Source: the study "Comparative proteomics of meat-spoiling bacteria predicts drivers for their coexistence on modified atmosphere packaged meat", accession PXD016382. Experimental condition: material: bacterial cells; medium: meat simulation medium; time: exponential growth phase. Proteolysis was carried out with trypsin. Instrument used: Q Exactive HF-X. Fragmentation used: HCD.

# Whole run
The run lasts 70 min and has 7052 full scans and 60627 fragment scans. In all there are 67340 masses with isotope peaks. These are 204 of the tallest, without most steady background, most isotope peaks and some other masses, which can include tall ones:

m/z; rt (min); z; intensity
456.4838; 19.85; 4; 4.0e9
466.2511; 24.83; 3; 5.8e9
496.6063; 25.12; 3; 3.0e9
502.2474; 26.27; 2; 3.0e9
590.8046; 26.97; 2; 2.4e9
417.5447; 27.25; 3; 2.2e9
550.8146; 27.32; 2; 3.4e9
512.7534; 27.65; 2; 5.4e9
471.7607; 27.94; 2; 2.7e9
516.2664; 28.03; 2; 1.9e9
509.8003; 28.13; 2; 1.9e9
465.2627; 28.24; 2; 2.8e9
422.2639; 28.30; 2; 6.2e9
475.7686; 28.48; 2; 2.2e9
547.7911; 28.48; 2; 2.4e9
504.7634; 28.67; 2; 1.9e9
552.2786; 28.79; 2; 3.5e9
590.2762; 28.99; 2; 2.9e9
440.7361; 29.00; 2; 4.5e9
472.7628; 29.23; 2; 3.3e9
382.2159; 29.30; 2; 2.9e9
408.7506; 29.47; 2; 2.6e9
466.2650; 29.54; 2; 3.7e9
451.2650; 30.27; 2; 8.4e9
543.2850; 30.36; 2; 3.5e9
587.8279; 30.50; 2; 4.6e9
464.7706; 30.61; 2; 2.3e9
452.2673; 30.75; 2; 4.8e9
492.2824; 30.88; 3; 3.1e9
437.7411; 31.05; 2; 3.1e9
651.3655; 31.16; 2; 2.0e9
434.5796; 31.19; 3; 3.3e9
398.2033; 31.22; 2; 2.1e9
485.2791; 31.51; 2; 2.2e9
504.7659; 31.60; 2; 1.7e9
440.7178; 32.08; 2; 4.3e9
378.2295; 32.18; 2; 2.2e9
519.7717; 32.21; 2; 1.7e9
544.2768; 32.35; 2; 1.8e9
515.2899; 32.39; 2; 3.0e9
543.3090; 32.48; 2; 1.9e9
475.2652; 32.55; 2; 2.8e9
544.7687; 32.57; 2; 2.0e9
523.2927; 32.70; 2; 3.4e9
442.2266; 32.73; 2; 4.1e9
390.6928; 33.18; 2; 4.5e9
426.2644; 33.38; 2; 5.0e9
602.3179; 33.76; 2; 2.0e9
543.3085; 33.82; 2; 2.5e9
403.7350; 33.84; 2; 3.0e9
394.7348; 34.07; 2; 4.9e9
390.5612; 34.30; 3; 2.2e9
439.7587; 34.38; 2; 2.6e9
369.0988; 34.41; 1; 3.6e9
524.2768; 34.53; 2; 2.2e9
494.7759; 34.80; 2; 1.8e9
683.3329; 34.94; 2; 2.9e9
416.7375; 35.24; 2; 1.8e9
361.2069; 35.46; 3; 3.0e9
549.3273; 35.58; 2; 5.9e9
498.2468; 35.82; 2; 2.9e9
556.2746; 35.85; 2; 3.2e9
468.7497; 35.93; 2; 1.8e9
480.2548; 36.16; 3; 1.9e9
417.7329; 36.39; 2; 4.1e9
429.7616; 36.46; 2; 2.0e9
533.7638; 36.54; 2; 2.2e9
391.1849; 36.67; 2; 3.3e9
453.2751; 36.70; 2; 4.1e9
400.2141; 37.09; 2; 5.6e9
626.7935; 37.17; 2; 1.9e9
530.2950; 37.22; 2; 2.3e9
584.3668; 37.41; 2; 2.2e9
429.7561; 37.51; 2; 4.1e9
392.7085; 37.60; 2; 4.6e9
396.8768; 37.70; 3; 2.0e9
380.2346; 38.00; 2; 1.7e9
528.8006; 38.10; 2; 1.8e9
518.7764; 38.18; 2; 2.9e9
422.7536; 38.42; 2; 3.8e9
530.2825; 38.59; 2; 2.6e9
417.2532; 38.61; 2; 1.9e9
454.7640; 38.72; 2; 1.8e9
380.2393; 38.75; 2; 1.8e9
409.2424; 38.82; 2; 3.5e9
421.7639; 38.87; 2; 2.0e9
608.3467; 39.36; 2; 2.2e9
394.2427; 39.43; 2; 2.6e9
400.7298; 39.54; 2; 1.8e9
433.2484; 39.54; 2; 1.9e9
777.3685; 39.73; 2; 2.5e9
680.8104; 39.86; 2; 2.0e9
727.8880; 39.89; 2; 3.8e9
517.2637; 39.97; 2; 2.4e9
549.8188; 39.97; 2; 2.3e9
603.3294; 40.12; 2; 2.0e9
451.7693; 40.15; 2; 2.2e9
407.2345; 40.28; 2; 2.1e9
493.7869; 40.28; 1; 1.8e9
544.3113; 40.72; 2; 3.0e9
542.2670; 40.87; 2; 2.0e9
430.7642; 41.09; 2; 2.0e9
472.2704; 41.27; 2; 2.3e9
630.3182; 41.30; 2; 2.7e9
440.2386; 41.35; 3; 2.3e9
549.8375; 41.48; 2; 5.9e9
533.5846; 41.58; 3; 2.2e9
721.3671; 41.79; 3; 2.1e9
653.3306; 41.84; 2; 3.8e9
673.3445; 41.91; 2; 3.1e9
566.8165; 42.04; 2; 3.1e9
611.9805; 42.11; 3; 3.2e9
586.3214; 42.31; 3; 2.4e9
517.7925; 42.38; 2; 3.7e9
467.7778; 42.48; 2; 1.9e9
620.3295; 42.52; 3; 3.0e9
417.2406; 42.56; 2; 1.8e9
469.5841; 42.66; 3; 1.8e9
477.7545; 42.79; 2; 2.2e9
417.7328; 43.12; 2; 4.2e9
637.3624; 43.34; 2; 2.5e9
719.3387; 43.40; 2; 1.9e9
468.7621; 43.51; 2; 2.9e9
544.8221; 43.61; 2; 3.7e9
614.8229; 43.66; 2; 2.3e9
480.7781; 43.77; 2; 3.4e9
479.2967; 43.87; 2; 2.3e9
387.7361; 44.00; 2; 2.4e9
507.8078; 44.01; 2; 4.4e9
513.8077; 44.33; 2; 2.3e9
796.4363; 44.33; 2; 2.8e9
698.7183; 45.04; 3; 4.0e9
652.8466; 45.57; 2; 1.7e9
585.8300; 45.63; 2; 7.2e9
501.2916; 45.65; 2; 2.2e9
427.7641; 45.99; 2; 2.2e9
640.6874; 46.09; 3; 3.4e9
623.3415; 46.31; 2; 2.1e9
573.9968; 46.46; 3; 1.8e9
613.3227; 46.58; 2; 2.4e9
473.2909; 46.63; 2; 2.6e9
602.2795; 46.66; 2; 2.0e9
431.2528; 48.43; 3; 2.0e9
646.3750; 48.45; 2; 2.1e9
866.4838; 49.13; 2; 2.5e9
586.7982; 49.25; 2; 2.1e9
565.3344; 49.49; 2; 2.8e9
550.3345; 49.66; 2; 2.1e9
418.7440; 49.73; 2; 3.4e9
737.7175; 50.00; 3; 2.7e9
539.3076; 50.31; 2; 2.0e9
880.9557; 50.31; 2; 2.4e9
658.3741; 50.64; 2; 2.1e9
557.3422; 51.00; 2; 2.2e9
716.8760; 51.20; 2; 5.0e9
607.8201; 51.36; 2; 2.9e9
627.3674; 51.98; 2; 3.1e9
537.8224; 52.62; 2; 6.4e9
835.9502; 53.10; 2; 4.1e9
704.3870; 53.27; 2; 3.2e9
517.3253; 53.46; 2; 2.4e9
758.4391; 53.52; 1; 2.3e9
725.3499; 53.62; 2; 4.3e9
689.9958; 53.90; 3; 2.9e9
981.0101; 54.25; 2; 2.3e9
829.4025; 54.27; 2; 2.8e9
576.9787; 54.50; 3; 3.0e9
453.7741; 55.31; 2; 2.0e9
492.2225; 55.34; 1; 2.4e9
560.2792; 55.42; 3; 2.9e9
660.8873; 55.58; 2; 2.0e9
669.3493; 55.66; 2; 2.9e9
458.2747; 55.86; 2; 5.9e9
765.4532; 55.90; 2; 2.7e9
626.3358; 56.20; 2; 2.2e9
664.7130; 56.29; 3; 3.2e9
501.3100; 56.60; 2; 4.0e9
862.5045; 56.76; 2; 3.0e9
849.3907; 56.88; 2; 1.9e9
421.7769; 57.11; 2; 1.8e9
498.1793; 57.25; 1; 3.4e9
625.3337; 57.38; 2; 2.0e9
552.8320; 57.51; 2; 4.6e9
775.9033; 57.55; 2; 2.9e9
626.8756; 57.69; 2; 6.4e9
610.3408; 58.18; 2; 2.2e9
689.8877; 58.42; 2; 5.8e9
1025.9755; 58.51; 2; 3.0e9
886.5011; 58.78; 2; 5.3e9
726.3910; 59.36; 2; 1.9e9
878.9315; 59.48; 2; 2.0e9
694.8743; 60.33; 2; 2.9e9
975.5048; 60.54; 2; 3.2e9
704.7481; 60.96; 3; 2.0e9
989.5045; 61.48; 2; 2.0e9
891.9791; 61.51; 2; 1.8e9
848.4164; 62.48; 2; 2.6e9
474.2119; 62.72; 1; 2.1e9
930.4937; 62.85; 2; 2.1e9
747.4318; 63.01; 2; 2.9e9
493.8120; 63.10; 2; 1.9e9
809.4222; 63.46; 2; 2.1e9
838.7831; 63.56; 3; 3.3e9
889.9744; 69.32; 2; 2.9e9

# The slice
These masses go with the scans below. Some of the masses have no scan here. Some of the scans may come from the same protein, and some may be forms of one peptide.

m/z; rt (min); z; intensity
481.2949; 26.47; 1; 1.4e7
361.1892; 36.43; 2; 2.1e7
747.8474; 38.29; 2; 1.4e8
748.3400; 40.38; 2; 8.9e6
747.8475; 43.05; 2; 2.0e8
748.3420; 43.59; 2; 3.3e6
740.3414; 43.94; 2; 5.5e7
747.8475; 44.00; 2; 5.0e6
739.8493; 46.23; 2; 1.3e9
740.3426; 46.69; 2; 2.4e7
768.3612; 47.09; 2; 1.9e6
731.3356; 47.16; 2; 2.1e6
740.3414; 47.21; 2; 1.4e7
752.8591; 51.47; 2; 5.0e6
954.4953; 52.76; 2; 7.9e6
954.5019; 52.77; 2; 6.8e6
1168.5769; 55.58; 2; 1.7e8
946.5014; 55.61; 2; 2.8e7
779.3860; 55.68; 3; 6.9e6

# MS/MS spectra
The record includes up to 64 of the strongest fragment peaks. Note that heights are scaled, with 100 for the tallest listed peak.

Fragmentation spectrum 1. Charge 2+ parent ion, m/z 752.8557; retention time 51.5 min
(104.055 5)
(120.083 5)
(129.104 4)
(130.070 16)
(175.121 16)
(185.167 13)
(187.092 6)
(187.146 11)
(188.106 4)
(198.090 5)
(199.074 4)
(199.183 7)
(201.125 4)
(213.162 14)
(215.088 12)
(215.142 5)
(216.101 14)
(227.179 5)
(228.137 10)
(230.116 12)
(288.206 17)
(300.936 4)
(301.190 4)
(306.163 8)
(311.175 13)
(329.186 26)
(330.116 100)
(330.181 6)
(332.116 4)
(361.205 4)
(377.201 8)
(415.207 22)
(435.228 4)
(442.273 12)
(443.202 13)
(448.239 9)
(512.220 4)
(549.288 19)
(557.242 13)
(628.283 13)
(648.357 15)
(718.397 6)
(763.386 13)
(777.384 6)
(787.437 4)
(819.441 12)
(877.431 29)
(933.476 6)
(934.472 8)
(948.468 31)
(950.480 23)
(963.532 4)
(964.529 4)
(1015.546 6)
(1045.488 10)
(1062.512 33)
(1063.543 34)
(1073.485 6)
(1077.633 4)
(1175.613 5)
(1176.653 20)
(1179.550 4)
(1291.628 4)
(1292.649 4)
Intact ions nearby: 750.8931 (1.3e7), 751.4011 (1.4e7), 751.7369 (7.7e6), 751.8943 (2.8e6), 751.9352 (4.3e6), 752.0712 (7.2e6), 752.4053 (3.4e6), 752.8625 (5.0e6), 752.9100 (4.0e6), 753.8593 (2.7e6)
Fragment matches:
mz,ion
175.121,y1
306.163,y2
377.201,y3
448.239,y4
549.288,y5
648.357,y6
763.386,y7
877.431,y8
948.468,y9
1062.512,y10
215.088,b2
330.116,b3
443.202,b4
557.242,b5
628.283,b6
1045.488,y10-NH3
130.070,a1
187.092,a2
415.207,a4
201.125,int(VT)
228.137,int(LN)
104.055,imm M
Proposed sequence: (+26)-MGDLNANDVTAAMR
Confidence: 0.90
From: Large ribosomal subunit protein uL11 (rplK, A0AB35G1E5)

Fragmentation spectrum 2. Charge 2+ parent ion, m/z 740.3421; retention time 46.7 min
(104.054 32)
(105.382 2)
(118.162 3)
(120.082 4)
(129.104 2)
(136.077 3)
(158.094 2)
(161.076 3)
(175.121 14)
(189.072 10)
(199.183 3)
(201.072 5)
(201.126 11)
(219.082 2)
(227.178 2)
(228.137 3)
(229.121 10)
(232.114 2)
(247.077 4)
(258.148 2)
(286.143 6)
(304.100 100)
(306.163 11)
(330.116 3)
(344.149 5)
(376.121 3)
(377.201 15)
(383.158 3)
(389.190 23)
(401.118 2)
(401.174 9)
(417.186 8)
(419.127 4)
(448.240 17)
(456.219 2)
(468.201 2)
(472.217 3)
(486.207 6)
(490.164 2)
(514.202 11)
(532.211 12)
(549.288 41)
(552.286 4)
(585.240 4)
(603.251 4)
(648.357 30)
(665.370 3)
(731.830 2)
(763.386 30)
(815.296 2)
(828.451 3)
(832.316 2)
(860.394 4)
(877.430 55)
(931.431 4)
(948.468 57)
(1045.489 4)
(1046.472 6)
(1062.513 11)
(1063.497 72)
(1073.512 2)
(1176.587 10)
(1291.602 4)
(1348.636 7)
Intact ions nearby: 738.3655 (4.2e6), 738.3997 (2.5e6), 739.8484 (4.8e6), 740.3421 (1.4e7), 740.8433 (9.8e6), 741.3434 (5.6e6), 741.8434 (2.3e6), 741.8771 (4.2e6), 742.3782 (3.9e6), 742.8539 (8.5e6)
Compared with scan 1, the neutral mass is about 25.03 Da lighter. Shared peaks include scan 1's y2, y3, y4, y5, y6, y7, y8 and y9. Moved by the same mass: scan 1's b5 to 532.211, b6 to 603.251.
Fragment matches:
mz,ion
175.121,y1
306.163,y2
377.201,y3
448.240,y4
549.288,y5
648.357,y6
763.386,y7
877.430,y8
948.468,y9
1063.497,y10
1176.587,y11
1291.602,y12
1348.636,y13
189.072,b2
304.100,b3
417.186,b4
532.211,b5
603.251,b6
832.316,b8
158.094,y1-NH3
1045.489,y10-H2O
1046.472,y10-NH3
514.202,b5-H2O
585.240,b6-H2O
815.296,b8-NH3
161.076,a2
389.190,a4
731.830,precursor-NH3++
201.126,int(VT)
229.121,int(DL)
286.143,int(GDL)
344.149,int(DLN(deam))
401.174,int(GDLN(deam))
104.054,imm M
Proposed sequence: MGDLN(deam)ANDVTAAMR
Confidence: 0.99
From: Large ribosomal subunit protein uL11 (rplK, A0AB35G1E5)

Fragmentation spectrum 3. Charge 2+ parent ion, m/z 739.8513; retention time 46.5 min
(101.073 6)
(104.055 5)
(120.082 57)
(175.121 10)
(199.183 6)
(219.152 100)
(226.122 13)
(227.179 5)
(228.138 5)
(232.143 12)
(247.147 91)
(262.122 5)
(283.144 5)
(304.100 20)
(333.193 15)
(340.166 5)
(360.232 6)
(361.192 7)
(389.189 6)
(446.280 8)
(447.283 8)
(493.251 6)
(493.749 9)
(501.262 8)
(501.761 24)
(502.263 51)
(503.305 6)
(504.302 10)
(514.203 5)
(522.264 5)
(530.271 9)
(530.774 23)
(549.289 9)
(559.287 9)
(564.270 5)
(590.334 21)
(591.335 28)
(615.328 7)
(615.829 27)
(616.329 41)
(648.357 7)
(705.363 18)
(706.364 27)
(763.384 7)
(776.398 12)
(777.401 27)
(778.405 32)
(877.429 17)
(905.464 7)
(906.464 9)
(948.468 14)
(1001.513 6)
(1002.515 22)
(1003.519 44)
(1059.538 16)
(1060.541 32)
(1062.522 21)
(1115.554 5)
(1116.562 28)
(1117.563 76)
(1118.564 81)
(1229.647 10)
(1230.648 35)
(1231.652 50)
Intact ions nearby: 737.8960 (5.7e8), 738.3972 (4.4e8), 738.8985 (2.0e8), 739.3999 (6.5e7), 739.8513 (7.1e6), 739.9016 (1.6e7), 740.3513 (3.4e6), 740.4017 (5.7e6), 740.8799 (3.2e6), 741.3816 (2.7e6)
Compared with scan 2, the neutral mass is about 0.98 Da lighter. The peaks in common include scan 2's b3, y1, y5, y6, y7, y8 and y9.
Fragment matches:
mz,ion
175.121,y1
549.289,y5
648.357,y6
763.384,y7
877.429,y8
948.468,y9
304.100,b3
514.203,b5-NH3
104.055,imm M
Proposed sequence: MGDLNANDVTAAMR
Confidence: 0.90
From: Large ribosomal subunit protein uL11 (rplK, A0AB35G1E5)

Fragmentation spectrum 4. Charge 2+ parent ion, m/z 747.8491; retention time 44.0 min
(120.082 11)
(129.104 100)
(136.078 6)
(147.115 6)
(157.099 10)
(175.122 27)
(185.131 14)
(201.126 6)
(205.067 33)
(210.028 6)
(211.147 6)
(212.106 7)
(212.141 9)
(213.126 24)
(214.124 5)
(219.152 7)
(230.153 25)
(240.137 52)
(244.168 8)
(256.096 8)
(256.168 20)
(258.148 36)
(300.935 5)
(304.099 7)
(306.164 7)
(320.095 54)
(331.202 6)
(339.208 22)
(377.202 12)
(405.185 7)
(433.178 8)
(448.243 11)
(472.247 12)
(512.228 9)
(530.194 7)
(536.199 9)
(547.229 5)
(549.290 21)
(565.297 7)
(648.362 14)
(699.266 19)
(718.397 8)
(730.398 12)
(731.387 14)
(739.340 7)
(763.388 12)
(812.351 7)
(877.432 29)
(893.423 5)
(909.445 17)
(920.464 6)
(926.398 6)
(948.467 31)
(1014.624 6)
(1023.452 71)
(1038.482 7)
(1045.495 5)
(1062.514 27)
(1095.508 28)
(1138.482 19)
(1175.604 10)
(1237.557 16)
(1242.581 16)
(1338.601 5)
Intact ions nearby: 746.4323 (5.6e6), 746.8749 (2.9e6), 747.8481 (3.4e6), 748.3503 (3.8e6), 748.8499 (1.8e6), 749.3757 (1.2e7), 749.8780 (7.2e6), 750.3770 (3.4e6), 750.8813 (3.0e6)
Relative to scan 3, this peptide measures about 16.00 Da heavier. Shared peaks include scan 3's y1, y5, y6, y7, y8 and y9. Shifted by that mass: that scan's b3 to 320.095.
Fragment matches:
mz,ion
175.122,y1
306.164,y2
377.202,y3
448.243,y4
549.290,y5
648.362,y6
763.388,y7
877.432,y8
948.467,y9
1062.514,y10
1175.604,y11
205.067,b2
320.095,b3
433.178,b4
547.229,b5
1045.495,y10-NH3
256.096,b3-CH4SO
530.194,b5-NH3
405.185,a4
739.340,precursor-NH3++
Proposed sequence: M(ox)GDLNANDVTAAMR
Confidence: 0.99
From: Large ribosomal subunit protein uL11 (rplK, A0AB35G1E5)

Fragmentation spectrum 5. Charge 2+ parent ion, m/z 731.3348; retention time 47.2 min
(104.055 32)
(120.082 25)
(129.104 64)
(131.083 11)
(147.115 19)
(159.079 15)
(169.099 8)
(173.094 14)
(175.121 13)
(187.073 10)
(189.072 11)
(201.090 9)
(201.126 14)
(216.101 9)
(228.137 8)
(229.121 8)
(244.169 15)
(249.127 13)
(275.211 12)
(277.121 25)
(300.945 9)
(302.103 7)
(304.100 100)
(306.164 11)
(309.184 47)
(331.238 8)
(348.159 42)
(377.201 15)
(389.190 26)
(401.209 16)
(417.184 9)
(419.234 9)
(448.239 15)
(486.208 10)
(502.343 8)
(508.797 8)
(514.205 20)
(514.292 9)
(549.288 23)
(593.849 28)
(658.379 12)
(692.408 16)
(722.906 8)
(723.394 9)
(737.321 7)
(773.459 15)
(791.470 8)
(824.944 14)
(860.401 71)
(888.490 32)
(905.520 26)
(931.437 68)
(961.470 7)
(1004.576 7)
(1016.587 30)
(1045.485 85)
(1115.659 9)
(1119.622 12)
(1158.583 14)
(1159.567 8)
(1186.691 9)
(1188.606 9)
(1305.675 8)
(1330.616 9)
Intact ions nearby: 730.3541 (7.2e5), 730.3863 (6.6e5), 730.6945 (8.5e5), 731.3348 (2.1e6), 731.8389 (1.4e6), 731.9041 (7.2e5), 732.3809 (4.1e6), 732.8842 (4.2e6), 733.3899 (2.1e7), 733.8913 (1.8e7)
Against scan 3, this peptide measures about 17.03 Da lighter. Shared peaks include that scan's b3, y1 and y5. Shifted by that mass: scan 3's y8 to 860.401, y9 to 931.437.
Fragment matches:
mz,ion
175.121,y1
306.164,y2
377.201,y3
448.239,y4
549.288,y5
860.401,y8
931.437,y9
1045.485,y10
1158.583,y11
1330.616,y13
189.072,b2
304.100,b3
417.184,b4
514.205,b5-NH3
389.190,a4
104.055,imm M
Proposed sequence: MGDLNAN(-nh3)DVTAAMR
Confidence: 0.70
Other candidates: something unlisted (prob. 0.30)
From: Large ribosomal subunit protein uL11 (rplK, A0AB35G1E5), if the peptide is right

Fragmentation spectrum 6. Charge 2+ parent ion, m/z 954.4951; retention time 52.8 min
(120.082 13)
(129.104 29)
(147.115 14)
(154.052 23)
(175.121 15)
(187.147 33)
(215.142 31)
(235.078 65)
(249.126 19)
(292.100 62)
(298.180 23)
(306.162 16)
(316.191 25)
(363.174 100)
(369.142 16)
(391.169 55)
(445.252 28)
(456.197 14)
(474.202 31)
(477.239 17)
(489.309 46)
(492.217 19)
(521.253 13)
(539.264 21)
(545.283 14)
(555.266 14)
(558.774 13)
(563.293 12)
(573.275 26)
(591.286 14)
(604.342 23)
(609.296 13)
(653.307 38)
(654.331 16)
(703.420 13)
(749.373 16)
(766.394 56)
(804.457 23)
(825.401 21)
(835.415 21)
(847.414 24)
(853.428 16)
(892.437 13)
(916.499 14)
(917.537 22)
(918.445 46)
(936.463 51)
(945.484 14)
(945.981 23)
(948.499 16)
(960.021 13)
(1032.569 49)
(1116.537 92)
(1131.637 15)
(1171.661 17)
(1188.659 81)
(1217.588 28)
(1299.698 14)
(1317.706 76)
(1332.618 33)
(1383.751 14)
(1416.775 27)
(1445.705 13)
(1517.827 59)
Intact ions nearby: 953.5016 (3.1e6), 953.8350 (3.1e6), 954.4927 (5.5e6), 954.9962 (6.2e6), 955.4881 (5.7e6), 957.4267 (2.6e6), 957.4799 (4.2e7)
Fragment matches:
mz,ion
147.115,y1
489.309,y5
604.342,y6
804.457,y8
917.537,y9
1032.569,y10
1131.637,y11
1188.659,y12
1317.706,y13
1416.775,y14
1517.827,y15
235.078,b2
292.100,b3
391.169,b4
492.217,b5
591.286,b6
129.104,y1-H2O
1299.698,y13-H2O
474.202,b5-H2O
573.275,b6-H2O
363.174,a4
563.293,a6
945.484,precursor-H2O++
945.981,precursor-NH3++
Proposed sequence: SM(ox)GVTVEGVDLTVDGTAIK
Confidence: 0.99
From: Large ribosomal subunit protein uL11 (rplK, A0AB35G1E5)
Probably mixed in: TITFLDTPGHAAFTEMR (2+), giving y1 175.121, b2 215.142, y2 306.162, b3 316.191, y7 825.401, y10 1116.537, y11 1217.588, y12 1332.618, y13 1445.705

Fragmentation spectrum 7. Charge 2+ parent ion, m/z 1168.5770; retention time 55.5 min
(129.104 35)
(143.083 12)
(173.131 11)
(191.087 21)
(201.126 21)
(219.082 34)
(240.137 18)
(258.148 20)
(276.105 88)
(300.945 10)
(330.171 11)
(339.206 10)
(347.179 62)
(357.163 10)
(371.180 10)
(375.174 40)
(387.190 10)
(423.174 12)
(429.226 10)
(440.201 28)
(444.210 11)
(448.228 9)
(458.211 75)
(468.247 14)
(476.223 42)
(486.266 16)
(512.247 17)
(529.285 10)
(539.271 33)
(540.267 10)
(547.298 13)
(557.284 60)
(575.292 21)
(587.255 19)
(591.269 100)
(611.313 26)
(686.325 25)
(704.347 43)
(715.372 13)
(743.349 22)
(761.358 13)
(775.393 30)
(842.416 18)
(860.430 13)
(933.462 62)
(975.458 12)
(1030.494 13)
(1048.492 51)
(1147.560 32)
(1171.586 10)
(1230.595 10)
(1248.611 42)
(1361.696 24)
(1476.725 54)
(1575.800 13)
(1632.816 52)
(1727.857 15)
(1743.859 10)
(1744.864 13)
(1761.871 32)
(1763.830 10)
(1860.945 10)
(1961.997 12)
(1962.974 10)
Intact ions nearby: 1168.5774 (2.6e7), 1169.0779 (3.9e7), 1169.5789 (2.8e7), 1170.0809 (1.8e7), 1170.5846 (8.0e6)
Fragment matches:
mz,ion
591.269,y5
704.347,y6
775.393,y7
933.462,y9
1048.492,y10
1147.560,y11
1248.611,y12
1361.696,y13
1476.725,y14
1575.800,y15
1632.816,y16
1761.871,y17
1860.945,y18
219.082,b2
276.105,b3
375.174,b4
476.223,b5
575.292,b6
761.358,b8
860.430,b9
975.458,b10
1230.595,y12-H2O
1743.859,y17-H2O
357.163,b4-H2O
458.211,b5-H2O
557.284,b6-H2O
686.325,b7-H2O
743.349,b8-H2O
842.416,b9-H2O
1171.586,b12-H2O
191.087,a2
347.179,a4
448.228,a5
547.298,a6
173.131,int(VT-CO)
201.126,int(VT)
240.137,int(KE-H2O)
258.148,int(KE)
330.171,int(TVE)
387.190,int(TVEG)
1744.864,y17-H2O isotope
Proposed sequence: SMGVTVEGVDLTVDGTAIKEDAE
Confidence: 0.99
From: Large ribosomal subunit protein uL11 (rplK, A0AB35G1E5)

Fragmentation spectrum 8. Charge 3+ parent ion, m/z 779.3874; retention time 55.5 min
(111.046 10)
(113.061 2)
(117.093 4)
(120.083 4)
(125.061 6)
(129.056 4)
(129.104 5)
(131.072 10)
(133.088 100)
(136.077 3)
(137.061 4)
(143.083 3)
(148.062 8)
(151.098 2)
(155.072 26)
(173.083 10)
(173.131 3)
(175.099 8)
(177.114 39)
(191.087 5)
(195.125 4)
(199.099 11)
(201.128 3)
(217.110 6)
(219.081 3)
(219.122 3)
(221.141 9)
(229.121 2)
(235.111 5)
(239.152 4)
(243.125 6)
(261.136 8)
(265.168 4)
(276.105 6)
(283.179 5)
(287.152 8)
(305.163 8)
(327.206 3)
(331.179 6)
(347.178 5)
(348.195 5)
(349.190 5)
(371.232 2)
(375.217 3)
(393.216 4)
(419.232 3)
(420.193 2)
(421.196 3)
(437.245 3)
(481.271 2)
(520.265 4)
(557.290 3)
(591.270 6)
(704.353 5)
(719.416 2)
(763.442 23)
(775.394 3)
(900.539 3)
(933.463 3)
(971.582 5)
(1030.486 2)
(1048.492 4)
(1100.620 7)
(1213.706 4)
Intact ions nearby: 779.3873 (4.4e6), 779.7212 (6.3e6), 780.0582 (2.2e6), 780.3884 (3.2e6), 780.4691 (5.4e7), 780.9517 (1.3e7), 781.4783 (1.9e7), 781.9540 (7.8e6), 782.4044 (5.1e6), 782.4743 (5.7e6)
Same neutral mass as scan 7, in a different charge state and at about the same time. The peaks in common include scan 7's b2, b3, y5, y6, y7, y9 and y10.
Fragment matches:
mz,ion
148.062,y1
591.270,y5
704.353,y6
775.394,y7
933.463,y9
1048.492,y10
219.081,b2
276.105,b3
1030.486,y10-H2O
191.087,a2
Proposed sequence: SMGVTVEGVDLTVDGTAIKEDAE
Confidence: 0.90
From: Large ribosomal subunit protein uL11 (rplK, A0AB35G1E5)

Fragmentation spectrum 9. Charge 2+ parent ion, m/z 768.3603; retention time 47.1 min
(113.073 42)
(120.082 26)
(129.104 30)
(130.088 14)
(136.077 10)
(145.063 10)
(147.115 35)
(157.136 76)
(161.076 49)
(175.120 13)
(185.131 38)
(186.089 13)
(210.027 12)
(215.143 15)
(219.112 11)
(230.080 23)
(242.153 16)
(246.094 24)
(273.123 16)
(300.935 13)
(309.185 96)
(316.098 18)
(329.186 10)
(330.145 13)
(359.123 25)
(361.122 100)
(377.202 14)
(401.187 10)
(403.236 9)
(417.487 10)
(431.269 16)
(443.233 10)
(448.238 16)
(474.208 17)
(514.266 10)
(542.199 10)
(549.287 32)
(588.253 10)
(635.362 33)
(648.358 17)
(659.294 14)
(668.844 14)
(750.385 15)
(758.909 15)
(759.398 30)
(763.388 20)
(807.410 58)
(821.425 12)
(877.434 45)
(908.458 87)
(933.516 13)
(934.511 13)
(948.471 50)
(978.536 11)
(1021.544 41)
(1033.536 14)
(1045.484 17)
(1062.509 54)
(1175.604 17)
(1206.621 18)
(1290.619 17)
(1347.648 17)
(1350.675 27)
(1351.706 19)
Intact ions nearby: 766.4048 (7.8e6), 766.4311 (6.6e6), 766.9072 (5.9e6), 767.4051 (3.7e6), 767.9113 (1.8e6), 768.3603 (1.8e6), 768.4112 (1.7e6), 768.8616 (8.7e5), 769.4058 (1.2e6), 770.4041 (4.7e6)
Relative to scan 3, the neutral mass is about 57.02 Da heavier. Recurring here: that scan's y1, y5, y6, y7, y8 and y9. Shifted by that mass: scan 3's b3 to 361.122.
Fragment matches:
mz,ion
175.120,y1
377.202,y3
448.238,y4
549.287,y5
648.358,y6
763.388,y7
877.434,y8
948.471,y9
1062.509,y10
1175.604,y11
1290.619,y12
1347.648,y13
246.094,b2
361.122,b3
474.208,b4
588.253,b5
659.294,b6
1045.484,y10-NH3
161.076,a1
Proposed sequence: (cam)-MGDLNANDVTAAMR
Confidence: 0.80
Other candidates: M(cam)GDLNANDVTAAMR (prob. 0.05)
These differ only in where the modification sits.
From: Large ribosomal subunit protein uL11 (rplK, A0AB35G1E5)

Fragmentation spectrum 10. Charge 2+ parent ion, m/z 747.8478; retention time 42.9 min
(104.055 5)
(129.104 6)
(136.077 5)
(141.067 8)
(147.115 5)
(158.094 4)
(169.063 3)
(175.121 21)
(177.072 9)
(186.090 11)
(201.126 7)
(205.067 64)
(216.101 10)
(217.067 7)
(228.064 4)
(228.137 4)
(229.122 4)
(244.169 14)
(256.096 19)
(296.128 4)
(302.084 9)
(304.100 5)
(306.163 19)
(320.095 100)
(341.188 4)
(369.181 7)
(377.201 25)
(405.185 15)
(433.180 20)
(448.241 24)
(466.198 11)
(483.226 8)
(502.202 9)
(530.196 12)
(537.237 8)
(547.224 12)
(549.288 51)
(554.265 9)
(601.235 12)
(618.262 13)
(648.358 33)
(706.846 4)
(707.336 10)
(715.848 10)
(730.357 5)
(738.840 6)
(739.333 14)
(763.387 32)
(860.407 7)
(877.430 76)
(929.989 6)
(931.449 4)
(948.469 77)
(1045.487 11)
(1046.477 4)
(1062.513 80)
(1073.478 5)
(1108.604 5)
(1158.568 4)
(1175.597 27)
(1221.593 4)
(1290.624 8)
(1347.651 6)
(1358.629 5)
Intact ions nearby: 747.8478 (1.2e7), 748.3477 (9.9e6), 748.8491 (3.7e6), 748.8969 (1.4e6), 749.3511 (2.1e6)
The same precursor as scan 4. The peaks in common include that scan's y4, y5, y6, y7, y8, y9, y10 and y11.
Fragment matches:
mz,ion
175.121,y1
306.163,y2
377.201,y3
448.241,y4
549.288,y5
648.358,y6
763.387,y7
877.430,y8
948.469,y9
1062.513,y10
1175.597,y11
1290.624,y12
1347.651,y13
205.067,b2
320.095,b3
433.180,b4
547.224,b5
618.262,b6
158.094,y1-NH3
860.407,y8-NH3
931.449,y9-NH3
1045.487,y10-NH3
1158.568,y11-NH3
141.067,b2-CH4SO
256.096,b3-CH4SO
302.084,b3-H2O
369.181,b4-CH4SO
483.226,b5-CH4SO
530.196,b5-NH3
554.265,b6-CH4SO
601.235,b6-NH3
177.072,a2
405.185,a4
715.848,precursor-CH4SO++
738.840,precursor-H2O++
739.333,precursor-NH3++
186.090,int(NA)
201.126,int(VT)
228.137,int(LN)
229.122,int(DL)
104.055,imm M
Proposed sequence: M(ox)GDLNANDVTAAMR
Confidence: 0.99
From: Large ribosomal subunit protein uL11 (rplK, A0AB35G1E5)

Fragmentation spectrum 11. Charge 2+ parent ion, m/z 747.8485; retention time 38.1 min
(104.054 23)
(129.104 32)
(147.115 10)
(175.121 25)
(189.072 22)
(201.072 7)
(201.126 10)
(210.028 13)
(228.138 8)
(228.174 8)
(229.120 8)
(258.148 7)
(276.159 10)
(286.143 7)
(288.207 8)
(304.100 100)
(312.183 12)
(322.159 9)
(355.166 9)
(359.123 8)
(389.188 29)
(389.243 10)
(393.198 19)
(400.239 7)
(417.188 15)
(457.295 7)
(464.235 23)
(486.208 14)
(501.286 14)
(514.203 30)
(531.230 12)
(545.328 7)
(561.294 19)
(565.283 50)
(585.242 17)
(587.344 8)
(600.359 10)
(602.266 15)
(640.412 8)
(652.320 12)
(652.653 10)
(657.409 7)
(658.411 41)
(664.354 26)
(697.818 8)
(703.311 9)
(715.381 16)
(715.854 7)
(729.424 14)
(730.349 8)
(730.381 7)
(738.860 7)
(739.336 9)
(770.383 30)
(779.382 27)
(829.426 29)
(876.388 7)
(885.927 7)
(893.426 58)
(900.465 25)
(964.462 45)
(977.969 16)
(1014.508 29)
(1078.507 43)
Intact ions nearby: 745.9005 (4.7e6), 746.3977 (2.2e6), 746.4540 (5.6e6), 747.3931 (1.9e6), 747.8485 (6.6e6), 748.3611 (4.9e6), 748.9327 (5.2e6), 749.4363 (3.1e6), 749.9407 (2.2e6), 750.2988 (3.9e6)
Relative to scan 3, the neutral mass is about 15.99 Da heavier. Recurring here: scan 3's b3 and y1. Moved by the same mass: scan 3's y5 to 565.283, y6 to 664.354, y7 to 779.382, y8 to 893.426, y9 to 964.462.
Fragment matches:
mz,ion
175.121,y1
322.159,y2
393.198,y3
464.235,y4
565.283,y5
664.354,y6
779.382,y7
893.426,y8
964.462,y9
1078.507,y10
189.072,b2
304.100,b3
417.188,b4
531.230,b5
602.266,b6
501.286,y5-CH4SO
600.359,y6-CH4SO
715.381,y7-CH4SO
829.426,y8-CH4SO
900.465,y9-CH4SO
1014.508,y10-CH4SO
514.203,b5-NH3
585.242,b6-NH3
389.188,a4
739.336,precursor-NH3++
201.126,int(VT)
228.138,int(LN)
229.120,int(DL)
286.143,int(GDL)
104.054,imm M
Proposed sequence: MGDLNANDVTAAM(ox)R
Confidence: 0.99
From: Large ribosomal subunit protein uL11 (rplK, A0AB35G1E5)

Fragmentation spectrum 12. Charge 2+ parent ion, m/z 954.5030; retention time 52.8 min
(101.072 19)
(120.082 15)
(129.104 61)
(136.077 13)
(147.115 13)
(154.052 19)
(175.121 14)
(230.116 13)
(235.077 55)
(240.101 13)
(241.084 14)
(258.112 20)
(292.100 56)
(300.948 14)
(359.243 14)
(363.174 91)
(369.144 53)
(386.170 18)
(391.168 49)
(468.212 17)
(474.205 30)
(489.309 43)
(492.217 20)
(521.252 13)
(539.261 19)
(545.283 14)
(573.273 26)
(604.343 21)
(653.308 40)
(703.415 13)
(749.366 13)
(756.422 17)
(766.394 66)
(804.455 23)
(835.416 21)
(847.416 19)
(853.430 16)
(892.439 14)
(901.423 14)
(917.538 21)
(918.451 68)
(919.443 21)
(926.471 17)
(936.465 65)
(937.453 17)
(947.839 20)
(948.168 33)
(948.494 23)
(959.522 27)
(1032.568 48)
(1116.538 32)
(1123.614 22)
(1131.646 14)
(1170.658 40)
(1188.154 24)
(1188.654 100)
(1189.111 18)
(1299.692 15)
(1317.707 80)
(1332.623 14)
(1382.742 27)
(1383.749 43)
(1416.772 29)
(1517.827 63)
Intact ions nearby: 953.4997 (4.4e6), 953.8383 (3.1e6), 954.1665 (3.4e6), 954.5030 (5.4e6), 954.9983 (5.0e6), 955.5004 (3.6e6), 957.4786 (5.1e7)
The same precursor as scan 6 and at about the same time. Shared peaks include scan 6's y8, y9, y10, y11, y12, y13, y14 and y15.
Fragment matches:
mz,ion
147.115,y1
489.309,y5
604.343,y6
804.455,y8
917.538,y9
1032.568,y10
1131.646,y11
1188.654,y12
1317.707,y13
1416.772,y14
1517.827,y15
235.077,b2
292.100,b3
391.168,b4
492.217,b5
129.104,y1-H2O
1170.658,y12-H2O
1299.692,y13-H2O
474.205,b5-H2O
573.273,b6-H2O
363.174,a4
230.116,int(GTA)
Proposed sequence: SM(ox)GVTVEGVDLTVDGTAIK
Confidence: 0.90
From: Large ribosomal subunit protein uL11 (rplK, A0AB35G1E5)

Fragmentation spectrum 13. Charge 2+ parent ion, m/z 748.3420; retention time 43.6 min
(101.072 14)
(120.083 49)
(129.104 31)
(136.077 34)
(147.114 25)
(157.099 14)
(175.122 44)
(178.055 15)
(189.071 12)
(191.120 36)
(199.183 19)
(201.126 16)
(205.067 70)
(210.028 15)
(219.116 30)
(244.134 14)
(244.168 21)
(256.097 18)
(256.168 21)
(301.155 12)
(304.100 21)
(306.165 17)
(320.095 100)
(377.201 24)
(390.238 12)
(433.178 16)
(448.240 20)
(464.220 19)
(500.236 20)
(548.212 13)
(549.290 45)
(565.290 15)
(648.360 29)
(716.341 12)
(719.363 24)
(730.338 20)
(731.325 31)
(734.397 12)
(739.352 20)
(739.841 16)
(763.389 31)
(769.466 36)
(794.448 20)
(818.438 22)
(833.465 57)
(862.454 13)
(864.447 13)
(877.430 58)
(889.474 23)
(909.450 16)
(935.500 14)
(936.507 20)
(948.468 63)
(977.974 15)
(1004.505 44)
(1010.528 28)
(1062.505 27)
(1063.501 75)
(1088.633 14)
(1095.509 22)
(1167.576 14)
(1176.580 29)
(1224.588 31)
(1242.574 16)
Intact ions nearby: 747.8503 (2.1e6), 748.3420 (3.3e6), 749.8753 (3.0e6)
Against scan 4, the neutral mass is about 0.99 Da heavier. Recurring here: scan 4's y2, y3, y4, y5, y6, y7, y8 and y9. Moved by the same mass: scan 4's b5 to 548.212, y10 to 1063.501, y11 to 1176.580.
Fragment matches:
mz,ion
175.122,y1
306.165,y2
377.201,y3
448.240,y4
549.290,y5
648.360,y6
763.389,y7
877.430,y8
948.468,y9
1063.501,y10
1176.580,y11
205.067,b2
320.095,b3
433.178,b4
548.212,b5
256.097,b3-CH4SO
716.341,precursor-CH4SO++
244.134,int(TAA)
Proposed sequence: M(ox)GDLN(deam)ANDVTAAMR
Confidence: 0.99
From: Large ribosomal subunit protein uL11 (rplK, A0AB35G1E5)

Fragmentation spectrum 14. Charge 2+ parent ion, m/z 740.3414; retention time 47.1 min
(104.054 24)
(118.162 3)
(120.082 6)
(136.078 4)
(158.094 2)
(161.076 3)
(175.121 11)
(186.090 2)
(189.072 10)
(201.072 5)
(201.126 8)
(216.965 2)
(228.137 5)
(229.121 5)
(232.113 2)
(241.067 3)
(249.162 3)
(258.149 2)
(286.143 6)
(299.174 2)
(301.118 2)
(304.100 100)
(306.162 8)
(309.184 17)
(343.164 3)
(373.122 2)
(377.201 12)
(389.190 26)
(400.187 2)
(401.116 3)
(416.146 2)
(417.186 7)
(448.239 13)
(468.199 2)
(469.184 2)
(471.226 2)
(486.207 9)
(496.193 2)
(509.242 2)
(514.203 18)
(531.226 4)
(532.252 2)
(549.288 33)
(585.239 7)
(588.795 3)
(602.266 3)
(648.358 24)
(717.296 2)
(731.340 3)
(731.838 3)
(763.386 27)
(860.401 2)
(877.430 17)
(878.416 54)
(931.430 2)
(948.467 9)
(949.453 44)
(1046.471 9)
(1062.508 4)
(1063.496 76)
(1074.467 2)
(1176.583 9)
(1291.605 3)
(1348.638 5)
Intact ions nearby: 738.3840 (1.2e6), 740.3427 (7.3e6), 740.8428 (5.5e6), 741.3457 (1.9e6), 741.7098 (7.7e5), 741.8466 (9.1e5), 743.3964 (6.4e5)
The same precursor as scan 2 and at about the same time. A modification may sit on another residue here, which would move the fragments between the two sites. Recurring here: that scan's y4, y5, y6, y7, y10, y11, y12 and y13.
Fragment matches:
mz,ion
175.121,y1
306.162,y2
377.201,y3
448.239,y4
549.288,y5
648.358,y6
763.386,y7
878.416,y8
949.453,y9
1063.496,y10
532.252,y10++
1176.583,y11
588.795,y11++
1291.605,y12
1348.638,y13
189.072,b2
304.100,b3
417.186,b4
531.226,b5
602.266,b6
717.296,b7
158.094,y1-NH3
860.401,y8-H2O
1046.471,y10-NH3
514.203,b5-NH3
585.239,b6-NH3
161.076,a2
389.190,a4
731.340,precursor-H2O++
186.090,int(NA)
201.126,int(VT)
228.137,int(LN)
229.121,int(DL)
286.143,int(GDL)
299.174,int(LNA)
301.118,int(NAN(deam))
343.164,int(DLN)
400.187,int(GDLN)
416.146,int(NAN(deam)D)
104.054,imm M
731.838,precursor-H2O++ isotope
Proposed sequence: MGDLNAN(deam)DVTAAMR
Confidence: 0.99
From: Large ribosomal subunit protein uL11 (rplK, A0AB35G1E5)

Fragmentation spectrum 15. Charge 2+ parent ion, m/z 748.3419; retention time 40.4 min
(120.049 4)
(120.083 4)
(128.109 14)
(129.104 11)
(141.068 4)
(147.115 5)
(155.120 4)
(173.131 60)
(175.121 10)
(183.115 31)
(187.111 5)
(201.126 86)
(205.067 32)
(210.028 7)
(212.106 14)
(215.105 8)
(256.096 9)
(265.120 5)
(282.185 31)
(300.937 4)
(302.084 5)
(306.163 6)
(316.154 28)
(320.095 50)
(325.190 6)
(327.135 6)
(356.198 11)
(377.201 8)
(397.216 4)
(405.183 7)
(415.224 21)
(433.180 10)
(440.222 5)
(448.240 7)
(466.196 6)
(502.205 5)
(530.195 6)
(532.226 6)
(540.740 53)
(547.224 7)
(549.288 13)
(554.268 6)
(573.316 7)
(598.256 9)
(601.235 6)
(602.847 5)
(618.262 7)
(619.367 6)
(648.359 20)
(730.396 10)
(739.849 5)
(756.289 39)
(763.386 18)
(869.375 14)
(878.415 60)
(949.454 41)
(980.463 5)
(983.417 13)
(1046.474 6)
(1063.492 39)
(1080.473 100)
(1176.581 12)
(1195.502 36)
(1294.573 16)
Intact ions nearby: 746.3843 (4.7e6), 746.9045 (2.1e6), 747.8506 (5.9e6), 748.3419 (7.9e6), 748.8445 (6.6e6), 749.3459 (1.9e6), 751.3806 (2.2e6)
The same precursor as scan 13, but 3 min earlier. A modification may sit on another residue here, which would move the fragments between the two sites. Recurring here: that scan's y2, y3, y4, y5, y6, y7, y10 and y11.
Fragment matches:
mz,ion
175.121,y1
306.163,y2
377.201,y3
448.240,y4
549.288,y5
648.359,y6
763.386,y7
878.415,y8
949.454,y9
1063.492,y10
1176.581,y11
205.067,b2
320.095,b3
433.180,b4
547.224,b5
618.262,b6
1046.474,y10-NH3
141.068,b2-CH4SO
256.096,b3-CH4SO
302.084,b3-H2O
530.195,b5-NH3
601.235,b6-NH3
120.049,a1
405.183,a4
316.154,int(DVT)
Proposed sequence: M(ox)GDLNAN(deam)DVTAAMR
Confidence: 0.99
From: Large ribosomal subunit protein uL11 (rplK, A0AB35G1E5)

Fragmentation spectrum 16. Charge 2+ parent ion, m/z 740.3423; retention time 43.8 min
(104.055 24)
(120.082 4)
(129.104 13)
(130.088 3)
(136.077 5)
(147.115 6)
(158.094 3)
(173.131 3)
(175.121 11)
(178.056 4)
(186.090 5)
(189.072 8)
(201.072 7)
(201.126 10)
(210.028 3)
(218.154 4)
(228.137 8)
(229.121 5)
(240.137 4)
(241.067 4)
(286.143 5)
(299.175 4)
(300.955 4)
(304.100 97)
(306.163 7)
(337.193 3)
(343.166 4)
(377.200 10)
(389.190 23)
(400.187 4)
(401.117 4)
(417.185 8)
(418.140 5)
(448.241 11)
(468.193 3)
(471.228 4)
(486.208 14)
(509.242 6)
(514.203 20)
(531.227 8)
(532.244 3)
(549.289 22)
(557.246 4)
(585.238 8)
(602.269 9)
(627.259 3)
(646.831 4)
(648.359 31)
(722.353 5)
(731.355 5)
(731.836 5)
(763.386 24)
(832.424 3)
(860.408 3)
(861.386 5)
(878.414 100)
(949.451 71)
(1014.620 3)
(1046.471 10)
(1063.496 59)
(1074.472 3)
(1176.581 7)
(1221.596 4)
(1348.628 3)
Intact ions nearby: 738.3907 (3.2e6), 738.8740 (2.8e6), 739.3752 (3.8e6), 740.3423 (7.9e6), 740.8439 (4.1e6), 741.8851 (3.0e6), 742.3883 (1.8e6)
Same precursor as scan 2, but 3 min earlier. A modification may sit on another residue here, which would move the fragments between the two sites. Recurring here: scan 2's y3, y4, y5, y6, y7, y10, y11 and y13.
Fragment matches:
mz,ion
175.121,y1
306.163,y2
377.200,y3
448.241,y4
549.289,y5
648.359,y6
763.386,y7
878.414,y8
949.451,y9
1063.496,y10
1176.581,y11
1348.628,y13
189.072,b2
304.100,b3
417.185,b4
531.227,b5
602.269,b6
158.094,y1-NH3
860.408,y8-H2O
861.386,y8-NH3
1046.471,y10-NH3
514.203,b5-NH3
585.238,b6-NH3
389.190,a4
173.131,int(VT-CO)
186.090,int(NA)
201.126,int(VT)
228.137,int(LN)
229.121,int(DL)
286.143,int(GDL)
299.175,int(LNA)
343.166,int(DLN)
400.187,int(GDLN)
104.055,imm M
Proposed sequence: MGDLNAN(deam)DVTAAMR
Confidence: 0.99
From: Large ribosomal subunit protein uL11 (rplK, A0AB35G1E5)

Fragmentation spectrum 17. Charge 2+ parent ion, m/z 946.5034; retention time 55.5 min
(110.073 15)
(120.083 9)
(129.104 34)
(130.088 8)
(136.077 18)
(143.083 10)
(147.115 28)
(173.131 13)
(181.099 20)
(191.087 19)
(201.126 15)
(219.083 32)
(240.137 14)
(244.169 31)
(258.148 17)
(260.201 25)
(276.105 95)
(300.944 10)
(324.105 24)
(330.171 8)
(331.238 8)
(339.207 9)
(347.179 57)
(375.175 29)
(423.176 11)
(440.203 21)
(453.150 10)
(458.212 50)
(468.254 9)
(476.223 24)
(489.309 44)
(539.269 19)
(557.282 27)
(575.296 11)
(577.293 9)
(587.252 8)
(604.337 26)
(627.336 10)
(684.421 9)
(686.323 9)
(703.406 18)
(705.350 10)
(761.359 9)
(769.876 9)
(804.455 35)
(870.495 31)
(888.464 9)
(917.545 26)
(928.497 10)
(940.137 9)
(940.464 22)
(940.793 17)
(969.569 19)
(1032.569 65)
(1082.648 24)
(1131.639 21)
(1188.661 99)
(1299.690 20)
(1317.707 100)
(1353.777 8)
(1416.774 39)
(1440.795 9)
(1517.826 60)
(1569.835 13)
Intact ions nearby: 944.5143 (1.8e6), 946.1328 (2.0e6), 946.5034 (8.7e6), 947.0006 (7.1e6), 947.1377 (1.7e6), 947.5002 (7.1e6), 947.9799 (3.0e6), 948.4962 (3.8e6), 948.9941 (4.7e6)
Relative to scan 6, this peptide measures about 15.98 Da lighter. The peaks in common include that scan's y8, y9, y10, y11, y12, y13, y14 and y15. Moved by the same mass: that scan's b5 to 476.223, b6 to 575.296.
Fragment matches:
mz,ion
147.115,y1
260.201,y2
331.238,y3
489.309,y5
604.337,y6
703.406,y7
804.455,y8
917.545,y9
1032.569,y10
1131.639,y11
1188.661,y12
1317.707,y13
1416.774,y14
1517.826,y15
219.083,b2
276.105,b3
375.175,b4
476.223,b5
575.296,b6
761.359,b8
129.104,y1-H2O
130.088,y1-NH3
1299.690,y13-H2O
458.212,b5-H2O
557.282,b6-H2O
686.323,b7-H2O
191.087,a2
347.179,a4
173.131,int(VT-CO)
201.126,int(VT)
240.137,int(GVT-H2O)
258.148,int(GVT)
330.171,int(TVE)
Proposed sequence: SMGVTVEGVDLTVDGTAIK
Confidence: 0.99
From: Large ribosomal subunit protein uL11 (rplK, A0AB35G1E5)

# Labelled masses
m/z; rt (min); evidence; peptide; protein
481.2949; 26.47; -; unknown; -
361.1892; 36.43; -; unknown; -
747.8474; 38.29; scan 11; MGDLNANDVTAAM(ox)R; rplK
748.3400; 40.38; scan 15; M(ox)GDLNAN(deam)DVTAAMR; rplK
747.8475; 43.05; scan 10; M(ox)GDLNANDVTAAMR; rplK
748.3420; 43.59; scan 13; M(ox)GDLN(deam)ANDVTAAMR; rplK
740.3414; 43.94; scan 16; MGDLNAN(deam)DVTAAMR; rplK
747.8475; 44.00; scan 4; M(ox)GDLNANDVTAAMR; rplK
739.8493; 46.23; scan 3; MGDLNANDVTAAMR; rplK
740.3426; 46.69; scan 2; MGDLN(deam)ANDVTAAMR; rplK
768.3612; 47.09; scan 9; (cam)-MGDLNANDVTAAMR (site uncertain); rplK
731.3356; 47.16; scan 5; MGDLNAN(-nh3)DVTAAMR (uncertain); rplK, if the peptide is right
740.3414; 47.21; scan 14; MGDLNAN(deam)DVTAAMR; rplK
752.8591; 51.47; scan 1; (+26)-MGDLNANDVTAAMR; rplK
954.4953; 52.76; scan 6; SM(ox)GVTVEGVDLTVDGTAIK; rplK
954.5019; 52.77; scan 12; SM(ox)GVTVEGVDLTVDGTAIK; rplK
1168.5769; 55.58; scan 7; SMGVTVEGVDLTVDGTAIKEDAE; rplK
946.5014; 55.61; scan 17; SMGVTVEGVDLTVDGTAIK; rplK
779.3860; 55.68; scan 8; SMGVTVEGVDLTVDGTAIKEDAE; rplK

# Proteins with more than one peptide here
- Scans 1, 2, 3, 4, 6, 7, 8, 9, 10, 11, 12, 13, 14, 15, 16 and 17: 3 peptides of Large ribosomal subunit protein uL11 (rplK, A0AB35G1E5). These scans cover residues 111-124 and 132-154 of its 154 residues. Scan 5 may belong here too.